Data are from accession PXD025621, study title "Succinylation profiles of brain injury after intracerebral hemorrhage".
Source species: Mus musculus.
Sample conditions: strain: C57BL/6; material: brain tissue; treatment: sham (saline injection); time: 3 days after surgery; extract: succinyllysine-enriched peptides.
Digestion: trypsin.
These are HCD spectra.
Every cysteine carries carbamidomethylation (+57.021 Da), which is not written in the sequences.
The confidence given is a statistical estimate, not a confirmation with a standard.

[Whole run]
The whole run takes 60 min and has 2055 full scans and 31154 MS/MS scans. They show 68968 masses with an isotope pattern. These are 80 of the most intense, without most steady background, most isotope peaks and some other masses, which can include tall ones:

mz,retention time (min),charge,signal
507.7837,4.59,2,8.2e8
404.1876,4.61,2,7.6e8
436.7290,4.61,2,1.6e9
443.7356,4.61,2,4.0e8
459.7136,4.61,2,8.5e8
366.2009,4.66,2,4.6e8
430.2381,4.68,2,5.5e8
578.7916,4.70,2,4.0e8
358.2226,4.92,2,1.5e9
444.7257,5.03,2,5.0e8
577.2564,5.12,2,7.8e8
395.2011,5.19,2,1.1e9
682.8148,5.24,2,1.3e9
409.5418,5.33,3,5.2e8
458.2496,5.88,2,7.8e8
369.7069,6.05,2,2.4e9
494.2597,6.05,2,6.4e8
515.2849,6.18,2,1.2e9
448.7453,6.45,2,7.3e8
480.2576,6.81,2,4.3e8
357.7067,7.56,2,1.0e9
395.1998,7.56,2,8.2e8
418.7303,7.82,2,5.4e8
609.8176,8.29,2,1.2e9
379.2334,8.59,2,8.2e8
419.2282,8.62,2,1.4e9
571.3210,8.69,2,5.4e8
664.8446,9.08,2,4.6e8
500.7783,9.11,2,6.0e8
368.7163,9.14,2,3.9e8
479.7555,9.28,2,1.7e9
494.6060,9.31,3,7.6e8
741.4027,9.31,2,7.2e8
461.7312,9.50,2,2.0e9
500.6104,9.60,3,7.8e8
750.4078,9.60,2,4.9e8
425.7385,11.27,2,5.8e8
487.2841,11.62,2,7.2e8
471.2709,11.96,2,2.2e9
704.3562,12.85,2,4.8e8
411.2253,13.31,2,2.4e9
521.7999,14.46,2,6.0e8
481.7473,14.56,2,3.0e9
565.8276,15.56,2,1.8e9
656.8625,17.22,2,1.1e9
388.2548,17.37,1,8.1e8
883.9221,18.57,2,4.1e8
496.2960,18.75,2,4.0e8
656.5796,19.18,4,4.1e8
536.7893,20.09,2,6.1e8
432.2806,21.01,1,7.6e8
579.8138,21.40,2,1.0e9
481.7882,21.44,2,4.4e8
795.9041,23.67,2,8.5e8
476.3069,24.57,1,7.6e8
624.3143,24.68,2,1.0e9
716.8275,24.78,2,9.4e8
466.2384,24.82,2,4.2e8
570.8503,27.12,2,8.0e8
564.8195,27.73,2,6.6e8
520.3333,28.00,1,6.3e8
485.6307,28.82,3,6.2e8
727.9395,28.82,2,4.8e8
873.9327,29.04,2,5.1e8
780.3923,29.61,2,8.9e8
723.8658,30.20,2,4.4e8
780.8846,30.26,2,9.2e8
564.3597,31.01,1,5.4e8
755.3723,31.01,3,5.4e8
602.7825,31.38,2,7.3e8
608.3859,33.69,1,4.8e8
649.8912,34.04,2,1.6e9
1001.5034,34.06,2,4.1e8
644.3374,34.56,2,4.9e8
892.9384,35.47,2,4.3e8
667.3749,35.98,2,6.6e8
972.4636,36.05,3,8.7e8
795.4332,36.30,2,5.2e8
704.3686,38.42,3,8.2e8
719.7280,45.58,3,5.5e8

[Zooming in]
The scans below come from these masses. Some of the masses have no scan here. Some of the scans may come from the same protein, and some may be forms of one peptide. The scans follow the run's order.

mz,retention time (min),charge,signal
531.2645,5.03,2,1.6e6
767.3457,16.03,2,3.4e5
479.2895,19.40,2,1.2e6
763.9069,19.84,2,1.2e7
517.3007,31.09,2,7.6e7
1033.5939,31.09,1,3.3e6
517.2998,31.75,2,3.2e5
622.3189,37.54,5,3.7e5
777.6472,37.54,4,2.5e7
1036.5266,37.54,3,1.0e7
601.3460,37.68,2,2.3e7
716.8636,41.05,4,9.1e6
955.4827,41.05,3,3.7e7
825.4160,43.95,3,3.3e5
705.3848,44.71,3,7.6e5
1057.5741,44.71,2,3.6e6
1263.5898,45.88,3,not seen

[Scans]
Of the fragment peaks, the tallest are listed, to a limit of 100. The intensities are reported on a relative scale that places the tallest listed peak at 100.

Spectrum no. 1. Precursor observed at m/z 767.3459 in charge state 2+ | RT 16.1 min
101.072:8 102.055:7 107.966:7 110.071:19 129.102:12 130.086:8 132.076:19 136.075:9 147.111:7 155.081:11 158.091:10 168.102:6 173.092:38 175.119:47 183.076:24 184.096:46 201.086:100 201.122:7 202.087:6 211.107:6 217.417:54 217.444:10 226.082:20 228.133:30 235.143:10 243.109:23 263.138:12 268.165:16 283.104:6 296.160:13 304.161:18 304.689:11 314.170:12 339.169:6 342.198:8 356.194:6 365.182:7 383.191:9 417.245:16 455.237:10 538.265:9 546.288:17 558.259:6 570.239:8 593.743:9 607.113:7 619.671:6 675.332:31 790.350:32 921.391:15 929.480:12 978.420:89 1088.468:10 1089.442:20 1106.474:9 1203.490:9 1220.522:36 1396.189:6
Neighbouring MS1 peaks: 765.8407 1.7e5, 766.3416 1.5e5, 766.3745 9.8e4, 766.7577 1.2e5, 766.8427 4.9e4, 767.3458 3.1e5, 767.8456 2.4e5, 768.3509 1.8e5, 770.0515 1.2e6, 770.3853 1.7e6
Assigned peaks:
175.119: y1
304.161: y2
417.245: y3
546.288: y4
675.332: y5
790.350: y6
921.391: y7
978.420: y8
1106.474: y9
1220.522: y10
201.086: b2
314.170: b3
158.091: y1-NH3
1088.468: y9-H2O
1089.442: y9-NH3
1203.490: y10-NH3
183.076: b2-H2O
296.160: b3-H2O
538.265: b5-H2O
102.055: a1
173.092: a2
228.133: internal-IN
243.109: internal-NQ
356.194: internal-INQ
101.072: Q immonium
Best match: EAINQGMDEELER (0.99)
Source protein: Pyruvate dehydrogenase E1 component subunit beta, mitochondrial (Pdhb, Q9D051)

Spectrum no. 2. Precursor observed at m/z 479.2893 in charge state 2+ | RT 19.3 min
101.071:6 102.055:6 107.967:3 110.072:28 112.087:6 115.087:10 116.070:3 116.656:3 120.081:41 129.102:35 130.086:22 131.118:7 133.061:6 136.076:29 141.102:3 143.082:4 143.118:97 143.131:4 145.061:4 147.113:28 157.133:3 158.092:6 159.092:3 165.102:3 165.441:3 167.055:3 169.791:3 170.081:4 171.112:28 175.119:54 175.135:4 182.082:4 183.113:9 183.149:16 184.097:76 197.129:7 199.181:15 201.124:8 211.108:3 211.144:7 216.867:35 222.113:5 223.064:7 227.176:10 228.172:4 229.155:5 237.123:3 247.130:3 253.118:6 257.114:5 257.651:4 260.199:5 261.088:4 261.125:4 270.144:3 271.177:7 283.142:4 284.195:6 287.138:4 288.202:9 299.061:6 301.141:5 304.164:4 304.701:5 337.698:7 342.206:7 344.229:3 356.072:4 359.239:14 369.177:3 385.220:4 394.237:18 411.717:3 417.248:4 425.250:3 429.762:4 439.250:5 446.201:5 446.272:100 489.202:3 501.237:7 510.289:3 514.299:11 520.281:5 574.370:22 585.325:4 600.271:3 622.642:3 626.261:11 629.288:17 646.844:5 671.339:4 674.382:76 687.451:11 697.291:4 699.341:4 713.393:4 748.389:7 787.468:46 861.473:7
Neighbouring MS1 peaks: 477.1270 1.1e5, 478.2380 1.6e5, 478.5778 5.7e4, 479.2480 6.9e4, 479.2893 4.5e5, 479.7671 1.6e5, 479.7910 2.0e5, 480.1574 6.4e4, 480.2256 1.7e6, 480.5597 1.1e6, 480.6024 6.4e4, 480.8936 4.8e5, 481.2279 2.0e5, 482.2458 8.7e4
Assigned peaks:
175.119: y1
288.202: y2
359.239: y3
446.272: y4
674.382: y5
337.698: y5^2+
787.468: y6
394.237: y6^2+
171.112: b2
284.195: b3
158.092: y1-NH3
271.177: y2-NH3
143.118: a2
112.087: R-NH3 immonium
Best match: GLIK(+100.02)SAIR (0.98)
Source protein: Pyruvate dehydrogenase E1 component subunit beta, mitochondrial (Pdhb, Q9D051)

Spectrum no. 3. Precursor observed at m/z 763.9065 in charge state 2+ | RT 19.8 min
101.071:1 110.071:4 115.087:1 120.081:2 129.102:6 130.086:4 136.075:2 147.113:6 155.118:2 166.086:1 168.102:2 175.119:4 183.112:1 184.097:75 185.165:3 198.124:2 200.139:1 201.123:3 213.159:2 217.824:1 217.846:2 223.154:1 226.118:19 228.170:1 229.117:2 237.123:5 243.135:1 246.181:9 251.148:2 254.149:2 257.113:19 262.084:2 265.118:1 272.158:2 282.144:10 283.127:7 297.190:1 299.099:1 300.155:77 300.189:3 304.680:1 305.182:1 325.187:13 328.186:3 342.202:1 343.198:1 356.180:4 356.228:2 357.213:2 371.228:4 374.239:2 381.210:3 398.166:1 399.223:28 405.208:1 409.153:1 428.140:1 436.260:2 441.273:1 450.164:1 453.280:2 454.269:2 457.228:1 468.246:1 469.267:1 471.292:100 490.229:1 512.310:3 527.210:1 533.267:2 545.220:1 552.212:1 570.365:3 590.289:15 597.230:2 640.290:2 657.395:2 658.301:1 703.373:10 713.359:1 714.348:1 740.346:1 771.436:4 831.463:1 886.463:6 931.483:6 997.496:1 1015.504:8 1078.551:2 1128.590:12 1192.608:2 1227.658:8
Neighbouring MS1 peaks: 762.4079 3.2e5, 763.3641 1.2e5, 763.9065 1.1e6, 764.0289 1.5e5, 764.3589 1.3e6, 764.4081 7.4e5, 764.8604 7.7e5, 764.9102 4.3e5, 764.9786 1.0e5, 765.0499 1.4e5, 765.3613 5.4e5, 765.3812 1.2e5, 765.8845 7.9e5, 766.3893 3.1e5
Assigned peaks:
147.113: y1
246.181: y2
374.239: y3
471.292: y4
570.365: y5
657.395: y6
771.436: y7
886.463: y8
1015.504: y9
1128.590: y10
1227.658: y11
300.155: b2
399.223: b3
512.310: b4
129.102: y1-H2O
130.086: y1-NH3
228.170: y2-H2O
356.228: y3-H2O
357.213: y3-NH3
453.280: y4-H2O
454.269: y4-NH3
997.496: y9-H2O
282.144: b2-H2O
283.127: b2-NH3
381.210: b3-H2O
272.158: a2
371.228: a3
185.165: internal-VL-CO
198.124: internal-PQ-CO
213.159: internal-VL
226.118: internal-PQ
243.135: internal-LE
300.189: internal-K(+100.02)V-CO
325.187: internal-VPQ
328.186: internal-K(+100.02)V
342.202: internal-VLE
441.273: internal-K(+100.02)VL
457.228: internal-VLED
101.071: Q immonium
Best match: AK(+100.02)VLEDNSVPQVK (0.90)
Source protein: Pyruvate dehydrogenase E1 component subunit beta, mitochondrial (Pdhb, Q9D051)

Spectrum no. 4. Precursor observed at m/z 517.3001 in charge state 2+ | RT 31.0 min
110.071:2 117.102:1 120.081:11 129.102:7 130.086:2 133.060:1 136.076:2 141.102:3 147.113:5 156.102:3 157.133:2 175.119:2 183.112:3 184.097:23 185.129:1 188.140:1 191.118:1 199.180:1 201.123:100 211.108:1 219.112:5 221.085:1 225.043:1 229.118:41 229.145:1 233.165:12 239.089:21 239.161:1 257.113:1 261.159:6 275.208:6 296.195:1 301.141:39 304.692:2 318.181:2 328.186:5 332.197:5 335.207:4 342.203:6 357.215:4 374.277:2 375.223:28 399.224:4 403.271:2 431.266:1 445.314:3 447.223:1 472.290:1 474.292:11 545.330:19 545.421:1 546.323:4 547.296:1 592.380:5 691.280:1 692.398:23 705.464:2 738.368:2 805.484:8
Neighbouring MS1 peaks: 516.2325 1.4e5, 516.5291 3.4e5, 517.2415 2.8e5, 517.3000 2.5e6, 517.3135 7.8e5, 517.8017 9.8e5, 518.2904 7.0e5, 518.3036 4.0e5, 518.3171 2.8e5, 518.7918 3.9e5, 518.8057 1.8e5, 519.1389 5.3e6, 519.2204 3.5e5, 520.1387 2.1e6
Assigned peaks:
147.113: y1
375.223: y2
474.292: y3
545.330: y4
692.398: y5
805.484: y6
229.118: b2
342.203: b3
129.102: y1-H2O
130.086: y1-NH3
357.215: y2-H2O
211.108: b2-H2O
201.123: a2
191.118: internal-FA-CO
219.112: internal-FA
233.165: internal-IF-CO
261.159: internal-IF
318.181: internal-FAV
328.186: internal-VK(+100.02)
332.197: internal-IFA
399.224: internal-AVK(+100.02)
431.266: internal-IFAV
120.081: F immonium
Best match: DIIFAVK(+100.02)K (0.99)
Source protein: Pyruvate dehydrogenase E1 component subunit beta, mitochondrial (Pdhb, Q9D051)

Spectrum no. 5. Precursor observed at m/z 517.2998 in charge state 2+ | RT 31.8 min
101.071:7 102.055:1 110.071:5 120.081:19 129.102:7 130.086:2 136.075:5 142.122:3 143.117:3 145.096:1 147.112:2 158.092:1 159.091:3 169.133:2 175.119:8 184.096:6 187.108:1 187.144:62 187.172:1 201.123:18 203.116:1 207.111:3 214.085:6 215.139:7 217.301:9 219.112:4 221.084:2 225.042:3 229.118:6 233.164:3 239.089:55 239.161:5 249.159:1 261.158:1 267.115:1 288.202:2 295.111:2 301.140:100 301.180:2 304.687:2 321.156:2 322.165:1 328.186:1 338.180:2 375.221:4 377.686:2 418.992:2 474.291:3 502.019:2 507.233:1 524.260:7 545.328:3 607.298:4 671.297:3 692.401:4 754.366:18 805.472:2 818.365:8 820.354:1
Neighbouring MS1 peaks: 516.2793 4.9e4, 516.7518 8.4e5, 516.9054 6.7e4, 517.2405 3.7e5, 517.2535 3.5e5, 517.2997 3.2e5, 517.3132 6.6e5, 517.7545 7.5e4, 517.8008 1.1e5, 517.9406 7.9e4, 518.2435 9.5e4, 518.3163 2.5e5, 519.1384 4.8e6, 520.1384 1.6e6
Same precursor as scan 4. Shared peaks include that scan's b2, y1, y2, y3, y4, y5 and y6.
Assigned peaks:
147.112: y1
375.221: y2
474.291: y3
545.328: y4
692.401: y5
805.472: y6
229.118: b2
129.102: y1-H2O
130.086: y1-NH3
201.123: a2
120.081: F immonium
Best match: DIIFAVK(+100.02)K (0.90)
Source protein: Pyruvate dehydrogenase E1 component subunit beta, mitochondrial (Pdhb, Q9D051)

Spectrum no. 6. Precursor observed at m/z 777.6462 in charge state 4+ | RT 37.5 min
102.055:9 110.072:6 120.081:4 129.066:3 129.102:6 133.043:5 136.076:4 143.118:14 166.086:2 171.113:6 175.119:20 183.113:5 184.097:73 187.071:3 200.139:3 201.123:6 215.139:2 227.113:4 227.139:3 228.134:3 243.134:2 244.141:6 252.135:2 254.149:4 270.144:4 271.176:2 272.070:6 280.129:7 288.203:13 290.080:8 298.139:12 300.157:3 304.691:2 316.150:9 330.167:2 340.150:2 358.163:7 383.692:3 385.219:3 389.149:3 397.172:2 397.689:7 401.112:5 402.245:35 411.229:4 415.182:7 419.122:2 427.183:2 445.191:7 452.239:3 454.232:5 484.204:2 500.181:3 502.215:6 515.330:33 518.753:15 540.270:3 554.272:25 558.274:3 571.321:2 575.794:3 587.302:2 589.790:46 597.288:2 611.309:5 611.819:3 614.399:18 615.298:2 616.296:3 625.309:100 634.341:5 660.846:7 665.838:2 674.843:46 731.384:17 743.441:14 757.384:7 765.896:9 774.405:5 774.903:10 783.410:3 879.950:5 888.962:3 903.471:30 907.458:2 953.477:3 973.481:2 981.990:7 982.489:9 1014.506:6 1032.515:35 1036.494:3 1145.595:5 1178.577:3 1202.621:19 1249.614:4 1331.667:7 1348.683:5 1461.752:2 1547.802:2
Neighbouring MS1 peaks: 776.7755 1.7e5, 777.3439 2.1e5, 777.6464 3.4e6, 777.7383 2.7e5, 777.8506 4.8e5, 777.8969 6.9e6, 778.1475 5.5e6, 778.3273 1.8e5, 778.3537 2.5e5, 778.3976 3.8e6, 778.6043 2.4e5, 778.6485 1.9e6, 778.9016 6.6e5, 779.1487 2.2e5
Assigned peaks:
175.119: y1
288.203: y2
402.245: y3
515.330: y4
614.399: y5
743.441: y6
903.471: y7
452.239: y7^2+
1032.515: y8
1145.595: y9
1202.621: y10
1331.667: y11
587.302: y14^3+
244.141: b2
634.341: b6
397.689: b7^2+
907.458: b8
454.232: b8^2+
1036.494: b9
518.753: b9^2+
554.272: b10^2+
1178.577: b11
589.790: b11^2+
1249.614: b12
625.309: b12^2+
1348.683: b13
674.843: b13^2+
1461.752: b14
731.384: b14^2+
774.903: b15^2+
888.962: b16^2+
953.477: b17^2+
981.990: b18^2+
271.176: y2-NH3
385.219: y3-NH3
1014.506: y8-H2O
227.113: b2-NH3
665.838: b13-H2O^2+
765.896: b15-H2O^2+
879.950: b16-H2O^2+
973.481: b18-NH3^2+
143.118: internal-AV-CO
171.113: internal-AV
183.113: internal-LS-H2O
187.071: internal-EG
200.139: internal-IN-CO
201.123: internal-LS
215.139: internal-LE-CO
228.134: internal-IN
243.134: internal-LE
254.149: internal-PVG
272.070: internal-EC-H2O
290.080: internal-EC
298.139: internal-SK(+100.02)-H2O
300.157: internal-EGI
316.150: internal-SK(+100.02)
330.167: internal-K(+100.02)E-CO
340.150: internal-K(+100.02)E-H2O
358.163: internal-K(+100.02)E
389.149: internal-CEV
397.172: internal-K(+100.02)EG-H2O
401.112: internal-ECE-H2O
415.182: internal-K(+100.02)EG
419.122: internal-ECE
427.183: internal-SK(+100.02)E-H2O
445.191: internal-SK(+100.02)E
502.215: internal-SK(+100.02)EG
558.274: internal-LSK(+100.02)E
102.055: E immonium
110.072: H immonium
133.043: C(cam) immonium
982.489: b18^2+ 13C
Best match: SRPVGHCLEAAAVLSK(+100.02)EGIECEVINLR (0.90)
Source protein: Pyruvate dehydrogenase E1 component subunit beta, mitochondrial (Pdhb, Q9D051)

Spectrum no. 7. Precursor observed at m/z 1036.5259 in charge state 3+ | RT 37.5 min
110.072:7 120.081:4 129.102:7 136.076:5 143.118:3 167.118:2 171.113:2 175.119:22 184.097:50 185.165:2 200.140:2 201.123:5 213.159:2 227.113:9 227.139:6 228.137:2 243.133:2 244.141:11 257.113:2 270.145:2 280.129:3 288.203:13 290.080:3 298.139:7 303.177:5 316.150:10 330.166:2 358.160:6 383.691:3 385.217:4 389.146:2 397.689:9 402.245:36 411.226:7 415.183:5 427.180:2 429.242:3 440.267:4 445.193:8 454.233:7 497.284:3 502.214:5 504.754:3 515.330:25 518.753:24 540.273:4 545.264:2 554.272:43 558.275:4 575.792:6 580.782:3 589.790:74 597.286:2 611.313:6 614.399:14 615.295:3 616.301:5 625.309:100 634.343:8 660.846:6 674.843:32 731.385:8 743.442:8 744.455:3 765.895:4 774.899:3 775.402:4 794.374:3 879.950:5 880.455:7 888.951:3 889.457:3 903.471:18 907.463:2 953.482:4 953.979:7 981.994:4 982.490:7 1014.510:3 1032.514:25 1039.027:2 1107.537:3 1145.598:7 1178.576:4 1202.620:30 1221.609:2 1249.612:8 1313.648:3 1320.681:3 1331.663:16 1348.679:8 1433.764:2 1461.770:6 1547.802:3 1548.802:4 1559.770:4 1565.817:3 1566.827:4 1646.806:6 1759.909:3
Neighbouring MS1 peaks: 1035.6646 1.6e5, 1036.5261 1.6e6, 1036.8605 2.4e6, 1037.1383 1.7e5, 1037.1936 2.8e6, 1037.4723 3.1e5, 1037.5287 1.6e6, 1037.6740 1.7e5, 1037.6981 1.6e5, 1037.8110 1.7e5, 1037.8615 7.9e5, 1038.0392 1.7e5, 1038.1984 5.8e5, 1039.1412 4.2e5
The same neutral mass as scan 6, at another charge and at about the same time. Shared peaks include scan 6's y4, y5, y6, y7, y8, y9, y10 and y11.
Assigned peaks:
175.119: y1
288.203: y2
402.245: y3
515.330: y4
614.399: y5
743.442: y6
903.471: y7
1032.514: y8
1145.598: y9
1202.620: y10
1331.663: y11
1559.770: y12
1646.806: y13
880.455: y14^2+
244.141: b2
497.284: b5
634.343: b6
794.374: b7
397.689: b7^2+
907.463: b8
454.233: b8^2+
518.753: b9^2+
1107.537: b10
554.272: b10^2+
1178.576: b11
589.790: b11^2+
1249.612: b12
625.309: b12^2+
1348.679: b13
674.843: b13^2+
1461.770: b14
731.385: b14^2+
1548.802: b15
774.899: b15^2+
888.951: b16^2+
953.482: b17^2+
981.994: b18^2+
385.217: y3-NH3
1014.510: y8-H2O
1313.648: y11-H2O
227.113: b2-NH3
545.264: b10-H2O^2+
580.782: b11-H2O^2+
616.301: b12-H2O^2+
765.895: b15-H2O^2+
879.950: b16-H2O^2+
1221.609: a12
1320.681: a13
1433.764: a14
143.118: internal-AV-CO
171.113: internal-AV
185.165: internal-VL-CO
201.123: internal-LS
213.159: internal-VL
243.133: internal-LE
290.080: internal-EC
298.139: internal-SK(+100.02)-H2O
316.150: internal-SK(+100.02)
330.166: internal-K(+100.02)E-CO
358.160: internal-K(+100.02)E
415.183: internal-K(+100.02)EG
427.180: internal-SK(+100.02)E-H2O
445.193: internal-SK(+100.02)E
502.214: internal-SK(+100.02)EG
558.275: internal-LSK(+100.02)E
110.072: H immonium
775.402: b15^2+ 13C
889.457: b16^2+ 13C
953.979: b17^2+ 13C
982.490: b18^2+ 13C
Best match: SRPVGHCLEAAAVLSK(+100.02)EGIECEVINLR (0.90)
Source protein: Pyruvate dehydrogenase E1 component subunit beta, mitochondrial (Pdhb, Q9D051)

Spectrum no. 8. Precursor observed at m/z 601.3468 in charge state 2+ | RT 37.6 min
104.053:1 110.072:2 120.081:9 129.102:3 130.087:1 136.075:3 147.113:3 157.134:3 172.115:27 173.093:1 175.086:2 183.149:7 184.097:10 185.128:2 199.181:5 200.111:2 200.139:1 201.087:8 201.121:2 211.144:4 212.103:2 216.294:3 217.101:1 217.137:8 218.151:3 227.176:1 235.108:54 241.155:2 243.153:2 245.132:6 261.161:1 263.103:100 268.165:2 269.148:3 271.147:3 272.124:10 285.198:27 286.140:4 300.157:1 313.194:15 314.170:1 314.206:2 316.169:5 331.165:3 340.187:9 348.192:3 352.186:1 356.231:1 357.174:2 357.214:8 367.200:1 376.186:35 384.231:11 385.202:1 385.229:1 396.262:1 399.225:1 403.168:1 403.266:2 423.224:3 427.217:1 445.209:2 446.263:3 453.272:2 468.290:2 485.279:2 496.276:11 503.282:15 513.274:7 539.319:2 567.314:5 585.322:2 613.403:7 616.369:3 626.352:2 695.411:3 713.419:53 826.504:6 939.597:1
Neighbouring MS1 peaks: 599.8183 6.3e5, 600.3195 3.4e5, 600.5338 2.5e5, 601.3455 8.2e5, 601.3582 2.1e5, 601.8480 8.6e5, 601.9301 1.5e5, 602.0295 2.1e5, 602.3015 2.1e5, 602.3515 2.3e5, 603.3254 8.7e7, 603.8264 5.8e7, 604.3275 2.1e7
Assigned peaks:
147.113: y1
218.151: y2
446.263: y3
503.282: y4
616.369: y5
713.419: y6
357.214: y6^2+
826.504: y7
939.597: y8
263.103: b2
376.186: b3
129.102: y1-H2O
130.087: y1-NH3
200.139: y2-H2O
201.121: y2-NH3
235.108: a2
348.192: a3
183.149: internal-IP-CO
199.181: internal-LI-CO
211.144: internal-IP
227.176: internal-LI
261.161: internal-FL
268.165: internal-PIG
286.140: internal-GK(+100.02)
300.157: internal-K(+100.02)A
399.225: internal-IGK(+100.02)
496.276: internal-PIGK(+100.02)
567.314: internal-PIGK(+100.02)A
120.081: F immonium
Best match: DFLIPIGK(+100.02)AK (0.99)
Source protein: Pyruvate dehydrogenase E1 component subunit beta, mitochondrial (Pdhb, Q9D051)

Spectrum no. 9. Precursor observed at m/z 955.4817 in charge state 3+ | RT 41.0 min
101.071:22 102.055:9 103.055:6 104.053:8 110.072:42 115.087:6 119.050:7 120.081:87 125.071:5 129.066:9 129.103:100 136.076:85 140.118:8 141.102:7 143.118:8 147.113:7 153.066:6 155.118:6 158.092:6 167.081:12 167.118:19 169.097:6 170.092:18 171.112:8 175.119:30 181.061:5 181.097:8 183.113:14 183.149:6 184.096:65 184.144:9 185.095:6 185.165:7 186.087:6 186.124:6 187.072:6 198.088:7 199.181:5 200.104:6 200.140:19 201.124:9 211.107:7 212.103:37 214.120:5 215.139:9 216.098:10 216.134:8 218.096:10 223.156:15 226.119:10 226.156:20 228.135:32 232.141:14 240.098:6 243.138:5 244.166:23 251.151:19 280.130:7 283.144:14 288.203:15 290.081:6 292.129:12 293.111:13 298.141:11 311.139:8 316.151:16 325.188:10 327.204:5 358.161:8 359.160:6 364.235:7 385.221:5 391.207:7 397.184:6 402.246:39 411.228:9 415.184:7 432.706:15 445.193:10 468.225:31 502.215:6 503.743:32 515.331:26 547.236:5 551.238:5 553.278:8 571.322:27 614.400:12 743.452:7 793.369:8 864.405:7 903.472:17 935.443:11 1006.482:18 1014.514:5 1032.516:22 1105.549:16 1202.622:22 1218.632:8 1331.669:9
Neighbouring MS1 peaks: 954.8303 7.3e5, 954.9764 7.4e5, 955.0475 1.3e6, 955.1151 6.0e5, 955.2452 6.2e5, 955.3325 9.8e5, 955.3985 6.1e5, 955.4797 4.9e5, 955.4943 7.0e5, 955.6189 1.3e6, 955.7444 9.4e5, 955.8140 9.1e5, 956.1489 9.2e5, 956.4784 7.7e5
Relative to scan 6, the neutral mass is about 243.13 Da lighter. Shared peaks include scan 6's y2, y3, y4, y5, y7, y8, y10 and y11. Moved by the same mass, divided by the ion's charge: scan 6's b6 to 391.207 (b4 here), b9 to 793.369 (b7 here), b9^2+ to 397.184 (b7^2+ here), b10^2+ to 432.706 (b8^2+ here), b11 to 935.443 (b9 here).
Assigned peaks:
175.119: y1
288.203: y2
402.246: y3
515.331: y4
614.400: y5
903.472: y7
1032.516: y8
1202.622: y10
1331.669: y11
391.207: b4
551.238: b5
793.369: b7
397.184: b7^2+
864.405: b8
432.706: b8^2+
935.443: b9
468.225: b9^2+
1006.482: b10
503.743: b10^2+
1105.549: b11
553.278: b11^2+
1218.632: b12
158.092: y1-NH3
385.221: y3-NH3
1014.514: y8-H2O
226.156: a3
214.120: internal-AAA
327.204: internal-VIN
415.184: internal-K(+100.02)EG
445.193: internal-SK(+100.02)E
502.215: internal-SK(+100.02)EG
102.055: E immonium
110.072: H immonium
Best match: PVGHCLEAAAVLSK(+100.02)EGIECEVINLR (0.90)
Source protein: Pyruvate dehydrogenase E1 component subunit beta, mitochondrial (Pdhb, Q9D051)

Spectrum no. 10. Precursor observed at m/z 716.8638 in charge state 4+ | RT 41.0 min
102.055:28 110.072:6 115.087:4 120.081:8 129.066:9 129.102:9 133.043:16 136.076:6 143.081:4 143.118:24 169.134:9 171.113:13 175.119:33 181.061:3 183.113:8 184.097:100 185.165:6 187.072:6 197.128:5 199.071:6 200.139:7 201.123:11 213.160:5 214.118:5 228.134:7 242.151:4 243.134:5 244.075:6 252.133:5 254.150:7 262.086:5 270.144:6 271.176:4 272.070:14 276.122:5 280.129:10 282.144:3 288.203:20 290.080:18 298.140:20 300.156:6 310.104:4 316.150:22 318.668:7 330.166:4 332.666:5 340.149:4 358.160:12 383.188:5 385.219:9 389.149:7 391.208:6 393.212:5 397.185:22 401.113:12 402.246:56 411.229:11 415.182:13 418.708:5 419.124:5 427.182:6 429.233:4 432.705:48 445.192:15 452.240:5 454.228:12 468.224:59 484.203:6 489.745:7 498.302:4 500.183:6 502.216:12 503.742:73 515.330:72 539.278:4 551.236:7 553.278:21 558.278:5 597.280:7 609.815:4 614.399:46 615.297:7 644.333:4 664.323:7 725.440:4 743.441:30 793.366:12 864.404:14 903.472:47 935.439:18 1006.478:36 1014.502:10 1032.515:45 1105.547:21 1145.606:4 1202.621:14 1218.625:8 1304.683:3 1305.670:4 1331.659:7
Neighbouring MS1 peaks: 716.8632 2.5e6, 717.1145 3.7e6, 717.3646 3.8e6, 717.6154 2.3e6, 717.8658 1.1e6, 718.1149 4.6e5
The same neutral mass as scan 9, in a different charge state and at about the same time. Recurring here: scan 9's y2, y3, y4, y5, y7, y8, y10 and y11.
Assigned peaks:
175.119: y1
288.203: y2
402.246: y3
515.330: y4
614.399: y5
743.441: y6
903.472: y7
452.240: y7^2+
1032.515: y8
1145.606: y9
1202.621: y10
1331.659: y11
197.128: b2
254.150: b3
391.208: b4
551.236: b5
276.122: b5^2+
664.323: b6
332.666: b6^2+
793.366: b7
397.185: b7^2+
864.404: b8
432.705: b8^2+
935.439: b9
468.224: b9^2+
1006.478: b10
503.742: b10^2+
1105.547: b11
553.278: b11^2+
1218.625: b12
609.815: b12^2+
1305.670: b13
271.176: y2-NH3
385.219: y3-NH3
498.302: y4-NH3
1014.502: y8-H2O
644.333: b13-H2O^2+
169.134: a2
115.087: internal-AA-CO
143.081: internal-AA
143.118: internal-AV-CO
171.113: internal-AV
183.113: internal-LS-H2O
185.165: internal-VL-CO
187.072: internal-EG
200.139: internal-IN-CO
201.123: internal-LS
213.160: internal-VL
214.118: internal-AAA
228.134: internal-IN
242.151: internal-AAV
243.134: internal-LE
262.086: internal-EC-CO
272.070: internal-EC-H2O
282.144: internal-EGI-H2O
290.080: internal-EC
298.140: internal-SK(+100.02)-H2O
300.156: internal-EGI
316.150: internal-SK(+100.02)
330.166: internal-K(+100.02)E-CO
340.149: internal-K(+100.02)E-H2O
358.160: internal-K(+100.02)E
389.149: internal-CEV
401.113: internal-ECE-H2O
415.182: internal-K(+100.02)EG
419.124: internal-ECE
427.182: internal-SK(+100.02)E-H2O
429.233: internal-LSK(+100.02)
445.192: internal-SK(+100.02)E
502.216: internal-SK(+100.02)EG
558.278: internal-LSK(+100.02)E
102.055: E immonium
110.072: H immonium
133.043: C(cam) immonium
Best match: PVGHCLEAAAVLSK(+100.02)EGIECEVINLR (0.90)
Source protein: Pyruvate dehydrogenase E1 component subunit beta, mitochondrial (Pdhb, Q9D051)

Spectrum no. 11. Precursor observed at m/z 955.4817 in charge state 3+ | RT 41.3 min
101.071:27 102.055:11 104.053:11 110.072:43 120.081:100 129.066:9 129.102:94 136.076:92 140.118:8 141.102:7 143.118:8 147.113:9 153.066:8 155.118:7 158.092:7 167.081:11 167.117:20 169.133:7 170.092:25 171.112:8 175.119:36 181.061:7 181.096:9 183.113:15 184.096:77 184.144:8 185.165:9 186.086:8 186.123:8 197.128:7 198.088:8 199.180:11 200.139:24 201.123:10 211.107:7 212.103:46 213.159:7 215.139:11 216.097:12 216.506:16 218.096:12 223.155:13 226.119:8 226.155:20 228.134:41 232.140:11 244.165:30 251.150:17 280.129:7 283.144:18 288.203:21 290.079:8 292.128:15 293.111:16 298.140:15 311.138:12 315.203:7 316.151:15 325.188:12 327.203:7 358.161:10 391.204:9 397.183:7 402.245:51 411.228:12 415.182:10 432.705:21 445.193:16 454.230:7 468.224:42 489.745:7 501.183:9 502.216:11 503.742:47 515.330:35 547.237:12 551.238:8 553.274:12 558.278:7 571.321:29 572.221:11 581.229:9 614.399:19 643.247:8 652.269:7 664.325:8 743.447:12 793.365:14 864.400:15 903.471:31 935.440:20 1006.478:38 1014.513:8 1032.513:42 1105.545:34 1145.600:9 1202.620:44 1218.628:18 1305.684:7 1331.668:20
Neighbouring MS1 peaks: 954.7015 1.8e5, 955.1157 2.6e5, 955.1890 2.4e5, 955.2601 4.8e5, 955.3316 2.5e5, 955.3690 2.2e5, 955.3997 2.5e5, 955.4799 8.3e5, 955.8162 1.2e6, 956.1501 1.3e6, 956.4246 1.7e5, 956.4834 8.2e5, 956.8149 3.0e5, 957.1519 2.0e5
Same precursor as scan 9 and at about the same time. The peaks in common include that scan's y2, y3, y4, y5, y7, y8, y10 and y11.
Assigned peaks:
175.119: y1
288.203: y2
402.245: y3
515.330: y4
614.399: y5
743.447: y6
903.471: y7
1032.513: y8
1145.600: y9
1202.620: y10
1331.668: y11
197.128: b2
551.238: b5
664.325: b6
793.365: b7
397.183: b7^2+
864.400: b8
432.705: b8^2+
935.440: b9
468.224: b9^2+
1006.478: b10
503.742: b10^2+
1105.545: b11
553.274: b11^2+
1218.628: b12
158.092: y1-NH3
169.133: a2
226.155: a3
327.203: internal-VIN
415.182: internal-K(+100.02)EG
445.193: internal-SK(+100.02)E
502.216: internal-SK(+100.02)EG
558.278: internal-LSK(+100.02)E
102.055: E immonium
110.072: H immonium
Best match: PVGHCLEAAAVLSK(+100.02)EGIECEVINLR (0.90)
Source protein: Pyruvate dehydrogenase E1 component subunit beta, mitochondrial (Pdhb, Q9D051)

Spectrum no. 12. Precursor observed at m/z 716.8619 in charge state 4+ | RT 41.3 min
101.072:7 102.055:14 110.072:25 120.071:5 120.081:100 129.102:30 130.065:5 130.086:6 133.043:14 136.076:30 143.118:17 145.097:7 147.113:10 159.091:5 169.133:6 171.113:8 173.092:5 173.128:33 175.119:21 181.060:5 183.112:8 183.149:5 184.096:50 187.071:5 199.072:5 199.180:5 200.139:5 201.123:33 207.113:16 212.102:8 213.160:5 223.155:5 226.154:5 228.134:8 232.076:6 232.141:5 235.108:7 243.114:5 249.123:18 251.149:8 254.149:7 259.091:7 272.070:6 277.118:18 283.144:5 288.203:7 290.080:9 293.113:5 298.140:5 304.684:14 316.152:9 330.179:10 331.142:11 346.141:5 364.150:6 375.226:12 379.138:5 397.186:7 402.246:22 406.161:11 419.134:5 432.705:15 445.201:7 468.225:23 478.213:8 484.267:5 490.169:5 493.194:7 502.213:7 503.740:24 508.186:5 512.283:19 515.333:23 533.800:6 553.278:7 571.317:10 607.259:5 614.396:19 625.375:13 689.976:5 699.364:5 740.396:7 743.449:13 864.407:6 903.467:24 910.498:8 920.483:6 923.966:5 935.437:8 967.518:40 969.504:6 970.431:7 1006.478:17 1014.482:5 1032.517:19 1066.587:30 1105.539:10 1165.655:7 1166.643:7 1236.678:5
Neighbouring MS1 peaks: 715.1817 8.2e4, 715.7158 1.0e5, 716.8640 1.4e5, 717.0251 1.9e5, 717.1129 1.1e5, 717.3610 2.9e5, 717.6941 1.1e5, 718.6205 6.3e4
The same neutral mass as scan 9, at another charge and at about the same time. The peaks in common include that scan's b11^2+, y1, y2, y3, y4, y5, y7 and y8.
Assigned peaks:
175.119: y1
288.203: y2
402.246: y3
515.333: y4
614.396: y5
743.449: y6
903.467: y7
1032.517: y8
254.149: b3
397.186: b7^2+
864.407: b8
432.705: b8^2+
935.437: b9
468.225: b9^2+
1006.478: b10
503.740: b10^2+
1105.539: b11
553.278: b11^2+
169.133: a2
226.154: a3
502.213: internal-SK(+100.02)EG
102.055: E immonium
110.072: H immonium
133.043: C(cam) immonium
Best match: PVGHCLEAAAVLSK(+100.02)EGIECEVINLR (0.90)
Source protein: Pyruvate dehydrogenase E1 component subunit beta, mitochondrial (Pdhb, Q9D051)

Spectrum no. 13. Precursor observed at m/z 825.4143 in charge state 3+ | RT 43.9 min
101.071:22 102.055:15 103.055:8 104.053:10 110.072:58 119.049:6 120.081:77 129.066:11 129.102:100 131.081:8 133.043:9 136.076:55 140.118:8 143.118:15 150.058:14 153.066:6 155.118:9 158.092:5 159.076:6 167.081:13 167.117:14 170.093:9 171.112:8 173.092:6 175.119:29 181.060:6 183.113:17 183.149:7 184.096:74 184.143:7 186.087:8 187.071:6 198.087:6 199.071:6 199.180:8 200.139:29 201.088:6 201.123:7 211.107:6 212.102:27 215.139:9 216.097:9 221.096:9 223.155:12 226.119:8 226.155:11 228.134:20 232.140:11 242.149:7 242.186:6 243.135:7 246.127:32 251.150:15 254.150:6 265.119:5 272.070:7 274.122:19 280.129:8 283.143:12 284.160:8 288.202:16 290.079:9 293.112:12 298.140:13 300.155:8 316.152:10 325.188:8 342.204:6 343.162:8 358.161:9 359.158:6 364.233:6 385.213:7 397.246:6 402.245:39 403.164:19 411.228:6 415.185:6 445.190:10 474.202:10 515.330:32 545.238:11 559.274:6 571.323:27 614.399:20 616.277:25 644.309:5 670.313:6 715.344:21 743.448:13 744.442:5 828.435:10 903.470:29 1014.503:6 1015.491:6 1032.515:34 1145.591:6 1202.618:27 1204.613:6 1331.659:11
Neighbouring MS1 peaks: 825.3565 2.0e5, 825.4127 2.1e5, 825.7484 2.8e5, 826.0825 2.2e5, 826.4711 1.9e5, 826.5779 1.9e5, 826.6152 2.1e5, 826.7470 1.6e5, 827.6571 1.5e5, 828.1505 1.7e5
Compared with scan 12, the neutral mass is about 390.20 Da lighter. Shared peaks include that scan's y1, y2, y3, y4, y5, y7 and y8. Shifted by that mass: that scan's b8 to 474.202 (b4 here), b9 to 545.238 (b5 here), b10 to 616.277 (b6 here), b11 to 715.344 (b7 here).
Assigned peaks:
175.119: y1
288.202: y2
402.245: y3
515.330: y4
614.399: y5
903.470: y7
1032.515: y8
1145.591: y9
1202.618: y10
1331.659: y11
274.122: b2
403.164: b3
474.202: b4
545.238: b5
616.277: b6
715.344: b7
828.435: b8
158.092: y1-NH3
1014.503: y8-H2O
1015.491: y8-NH3
133.043: a1
246.127: a2
242.149: internal-AAV
300.155: internal-EGI
342.204: internal-EVI
343.162: internal-EAAA
415.185: internal-K(+100.02)EG
445.190: internal-SK(+100.02)E
102.055: E immonium
Best match: CLEAAAVLSK(+100.02)EGIECEVINLR (0.90)
Source protein: Pyruvate dehydrogenase E1 component subunit beta, mitochondrial (Pdhb, Q9D051)

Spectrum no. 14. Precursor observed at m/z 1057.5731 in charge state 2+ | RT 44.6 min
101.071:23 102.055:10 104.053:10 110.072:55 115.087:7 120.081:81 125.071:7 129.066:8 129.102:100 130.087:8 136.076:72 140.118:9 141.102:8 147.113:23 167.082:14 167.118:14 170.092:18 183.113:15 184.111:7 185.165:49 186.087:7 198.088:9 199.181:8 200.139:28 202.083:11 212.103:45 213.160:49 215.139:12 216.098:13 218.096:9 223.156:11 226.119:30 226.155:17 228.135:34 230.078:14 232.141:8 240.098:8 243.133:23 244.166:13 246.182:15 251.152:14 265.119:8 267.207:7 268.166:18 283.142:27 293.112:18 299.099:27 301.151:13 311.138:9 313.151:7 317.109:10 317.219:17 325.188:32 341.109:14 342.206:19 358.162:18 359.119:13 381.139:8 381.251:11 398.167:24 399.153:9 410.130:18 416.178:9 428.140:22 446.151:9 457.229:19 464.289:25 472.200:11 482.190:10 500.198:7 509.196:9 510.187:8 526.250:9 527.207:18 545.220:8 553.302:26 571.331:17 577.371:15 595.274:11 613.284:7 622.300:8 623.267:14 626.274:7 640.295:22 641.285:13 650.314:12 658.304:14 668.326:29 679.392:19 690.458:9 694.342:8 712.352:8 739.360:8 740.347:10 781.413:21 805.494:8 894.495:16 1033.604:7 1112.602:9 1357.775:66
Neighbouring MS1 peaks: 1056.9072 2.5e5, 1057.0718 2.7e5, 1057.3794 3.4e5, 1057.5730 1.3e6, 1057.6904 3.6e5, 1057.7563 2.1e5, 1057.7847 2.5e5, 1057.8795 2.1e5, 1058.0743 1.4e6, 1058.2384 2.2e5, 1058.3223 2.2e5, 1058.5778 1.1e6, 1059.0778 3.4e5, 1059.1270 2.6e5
Assigned peaks:
147.113: y1
246.182: y2
317.219: y3
464.289: y4
577.371: y5
690.458: y6
1033.604: y8
1357.775: y11
679.392: y11^2+
213.160: b2
342.206: b3
457.229: b4
658.304: b6
129.102: y1-H2O
130.087: y1-NH3
640.295: b6-H2O
641.285: b6-NH3
739.360: b7-H2O
740.347: b7-NH3
185.165: a2
283.142: internal-NSV-H2O
299.099: internal-DNS-H2O
301.151: internal-NSV
317.109: internal-DNS
325.188: internal-VPQ
341.109: internal-EDN-H2O
358.162: internal-LED
359.119: internal-EDN
416.178: internal-DNSV
446.151: internal-EDNS
553.302: internal-PQVK(+100.02)
668.326: internal-PQVK(+100.02)D
781.413: internal-PQVK(+100.02)DI
101.071: Q immonium
102.055: E immonium
120.081: F immonium
Best match: VLEDNSVPQVK(+100.02)DIIFAVK (0.99)
Source protein: Pyruvate dehydrogenase E1 component subunit beta, mitochondrial (Pdhb, Q9D051)

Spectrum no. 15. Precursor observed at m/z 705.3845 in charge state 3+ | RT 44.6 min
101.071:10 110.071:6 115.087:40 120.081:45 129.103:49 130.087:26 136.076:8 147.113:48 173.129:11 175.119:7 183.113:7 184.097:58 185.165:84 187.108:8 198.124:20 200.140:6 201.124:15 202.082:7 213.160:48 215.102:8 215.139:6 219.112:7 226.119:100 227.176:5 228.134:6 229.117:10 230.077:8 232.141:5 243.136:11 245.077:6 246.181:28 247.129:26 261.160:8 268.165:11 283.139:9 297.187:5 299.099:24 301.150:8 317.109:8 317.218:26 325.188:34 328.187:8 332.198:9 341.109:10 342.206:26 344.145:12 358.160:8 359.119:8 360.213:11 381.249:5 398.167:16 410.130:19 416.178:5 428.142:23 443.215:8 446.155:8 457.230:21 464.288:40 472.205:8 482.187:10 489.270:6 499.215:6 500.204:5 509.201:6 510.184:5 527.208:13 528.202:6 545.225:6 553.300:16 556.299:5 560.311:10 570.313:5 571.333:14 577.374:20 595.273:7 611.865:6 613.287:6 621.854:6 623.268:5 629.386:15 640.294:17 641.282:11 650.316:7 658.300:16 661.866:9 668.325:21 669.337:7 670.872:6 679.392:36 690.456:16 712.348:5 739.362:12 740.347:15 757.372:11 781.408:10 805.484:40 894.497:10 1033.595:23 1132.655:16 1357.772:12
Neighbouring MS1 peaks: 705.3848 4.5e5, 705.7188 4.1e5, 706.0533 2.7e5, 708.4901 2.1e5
The same neutral mass as scan 14, at another charge and at about the same time. Shared peaks include scan 14's y2, y3, y4, y5, y6, y8, y11 and y11^2+.
Assigned peaks:
147.113: y1
246.181: y2
317.218: y3
464.288: y4
577.374: y5
690.456: y6
805.484: y7
1033.595: y8
1132.655: y9
1357.772: y11
679.392: y11^2+
213.160: b2
342.206: b3
457.230: b4
658.300: b6
757.372: b7
129.103: y1-H2O
130.087: y1-NH3
621.854: y10-H2O^2+
670.872: y11-NH3^2+
640.294: b6-H2O
641.282: b6-NH3
739.362: b7-H2O
740.347: b7-NH3
185.165: a2
187.108: internal-SV
198.124: internal-PQ-CO
200.140: internal-QV-CO
201.124: internal-DI-CO
202.082: internal-NS
215.139: internal-LE-CO
219.112: internal-FA
226.119: internal-PQ
227.176: internal-II
228.134: internal-QV
229.117: internal-DI
230.077: internal-DN
243.136: internal-LE
245.077: internal-ED
261.160: internal-IF
283.139: internal-NSV-H2O
299.099: internal-DNS-H2O
301.150: internal-NSV
317.109: internal-DNS
325.188: internal-VPQ
328.187: internal-VK(+100.02)
332.198: internal-IFA
341.109: internal-EDN-H2O
344.145: internal-K(+100.02)D
358.160: internal-LED
359.119: internal-EDN
416.178: internal-DNSV
443.215: internal-VK(+100.02)D
446.155: internal-EDNS
472.205: internal-LEDN
489.270: internal-DIIF
553.300: internal-PQVK(+100.02)
556.299: internal-VK(+100.02)DI
570.313: internal-K(+100.02)DII
668.325: internal-PQVK(+100.02)D
781.408: internal-PQVK(+100.02)DI
101.071: Q immonium
120.081: F immonium
Best match: VLEDNSVPQVK(+100.02)DIIFAVK (0.99)
Source protein: Pyruvate dehydrogenase E1 component subunit beta, mitochondrial (Pdhb, Q9D051)

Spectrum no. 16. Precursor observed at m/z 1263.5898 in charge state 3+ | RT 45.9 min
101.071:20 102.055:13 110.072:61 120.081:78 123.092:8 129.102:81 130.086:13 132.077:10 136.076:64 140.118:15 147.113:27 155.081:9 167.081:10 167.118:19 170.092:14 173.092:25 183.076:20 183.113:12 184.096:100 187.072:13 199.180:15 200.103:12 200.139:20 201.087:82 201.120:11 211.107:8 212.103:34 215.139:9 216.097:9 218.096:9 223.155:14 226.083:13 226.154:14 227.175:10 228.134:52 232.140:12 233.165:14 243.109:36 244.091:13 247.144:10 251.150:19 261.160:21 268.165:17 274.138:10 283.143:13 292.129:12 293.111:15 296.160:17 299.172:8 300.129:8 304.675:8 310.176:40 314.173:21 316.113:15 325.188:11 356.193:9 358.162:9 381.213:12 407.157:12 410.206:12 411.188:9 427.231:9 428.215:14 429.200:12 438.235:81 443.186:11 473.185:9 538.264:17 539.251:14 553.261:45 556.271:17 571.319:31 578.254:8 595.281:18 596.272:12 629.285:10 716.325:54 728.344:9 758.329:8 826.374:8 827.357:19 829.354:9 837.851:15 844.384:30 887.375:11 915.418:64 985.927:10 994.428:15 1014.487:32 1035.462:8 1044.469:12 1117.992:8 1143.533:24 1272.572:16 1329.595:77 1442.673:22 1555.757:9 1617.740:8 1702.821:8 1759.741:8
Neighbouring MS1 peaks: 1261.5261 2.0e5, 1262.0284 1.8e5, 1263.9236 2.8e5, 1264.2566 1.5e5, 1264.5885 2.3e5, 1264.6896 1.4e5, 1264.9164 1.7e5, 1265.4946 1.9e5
Assigned peaks:
147.113: y1
310.176: y2
381.213: y3
438.235: y4
553.261: y5
716.325: y6
844.384: y7
915.418: y8
1014.487: y9
1143.533: y10
1272.572: y11
1329.595: y12
1442.673: y13
1555.757: y14
1702.821: y15
201.087: b2
314.173: b3
428.215: b4
556.271: b5
1759.741: b15
994.428: b16^2+
129.102: y1-H2O
130.086: y1-NH3
211.107: y4-NH3^2+
826.374: y7-H2O
827.357: y7-NH3
183.076: b2-H2O
296.160: b3-H2O
410.206: b4-H2O
411.188: b4-NH3
538.264: b5-H2O
539.251: b5-NH3
595.281: b6-H2O
596.272: b6-NH3
102.055: a1
173.092: a2
187.072: internal-GE
199.180: internal-LL-CO
200.103: internal-AQ
200.139: internal-IN-CO
227.175: internal-LL
228.134: internal-IN
233.165: internal-FL-CO
243.109: internal-NQ
244.091: internal-DGA
247.144: internal-VF
261.160: internal-FL
292.129: internal-QY
299.172: internal-AIN
300.129: internal-NQG
316.113: internal-GEE
356.193: internal-INQ
358.162: internal-EK(+100.02)
407.157: internal-QYD
427.231: internal-AINQ
429.200: internal-LGEE
473.185: internal-DEK(+100.02)
629.285: internal-RDEK(+100.02)
101.071: Q immonium
120.081: F immonium
136.076: Y immonium
Best match: EAINQGMDEELERDEK(+100.02)VFLLGEEVAQYDGAYK (0.99)
Source protein: Pyruvate dehydrogenase E1 component subunit beta, mitochondrial (Pdhb, Q9D051)

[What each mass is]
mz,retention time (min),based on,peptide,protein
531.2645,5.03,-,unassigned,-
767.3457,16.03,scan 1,EAINQGMDEELER,Pdhb
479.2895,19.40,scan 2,GLIK(+100.02)SAIR,Pdhb
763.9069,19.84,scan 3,AK(+100.02)VLEDNSVPQVK,Pdhb
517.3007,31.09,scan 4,DIIFAVK(+100.02)K,Pdhb
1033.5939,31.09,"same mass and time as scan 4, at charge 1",DIIFAVK(+100.02)K,Pdhb
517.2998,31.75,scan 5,DIIFAVK(+100.02)K,Pdhb
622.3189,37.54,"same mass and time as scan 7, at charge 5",SRPVGHCLEAAAVLSK(+100.02)EGIECEVINLR,Pdhb
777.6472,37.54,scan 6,SRPVGHCLEAAAVLSK(+100.02)EGIECEVINLR,Pdhb
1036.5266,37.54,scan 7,SRPVGHCLEAAAVLSK(+100.02)EGIECEVINLR,Pdhb
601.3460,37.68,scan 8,DFLIPIGK(+100.02)AK,Pdhb
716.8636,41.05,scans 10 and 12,PVGHCLEAAAVLSK(+100.02)EGIECEVINLR,Pdhb
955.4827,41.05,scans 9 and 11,PVGHCLEAAAVLSK(+100.02)EGIECEVINLR,Pdhb
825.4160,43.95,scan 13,CLEAAAVLSK(+100.02)EGIECEVINLR,Pdhb
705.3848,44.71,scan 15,VLEDNSVPQVK(+100.02)DIIFAVK,Pdhb
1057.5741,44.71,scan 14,VLEDNSVPQVK(+100.02)DIIFAVK,Pdhb
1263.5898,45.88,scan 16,EAINQGMDEELERDEK(+100.02)VFLLGEEVAQYDGAYK,Pdhb

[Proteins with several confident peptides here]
- Scans 1, 2, 3, 4, 5, 6, 7, 8, 9, 10, 11, 12, 13, 14, 15 and 16: 10 peptides of Pyruvate dehydrogenase E1 component subunit beta, mitochondrial (Pdhb, Q9D051). These scans cover residues 37-68, 185-192, 220-229, 243-269 and 335-355 of its 359 residues.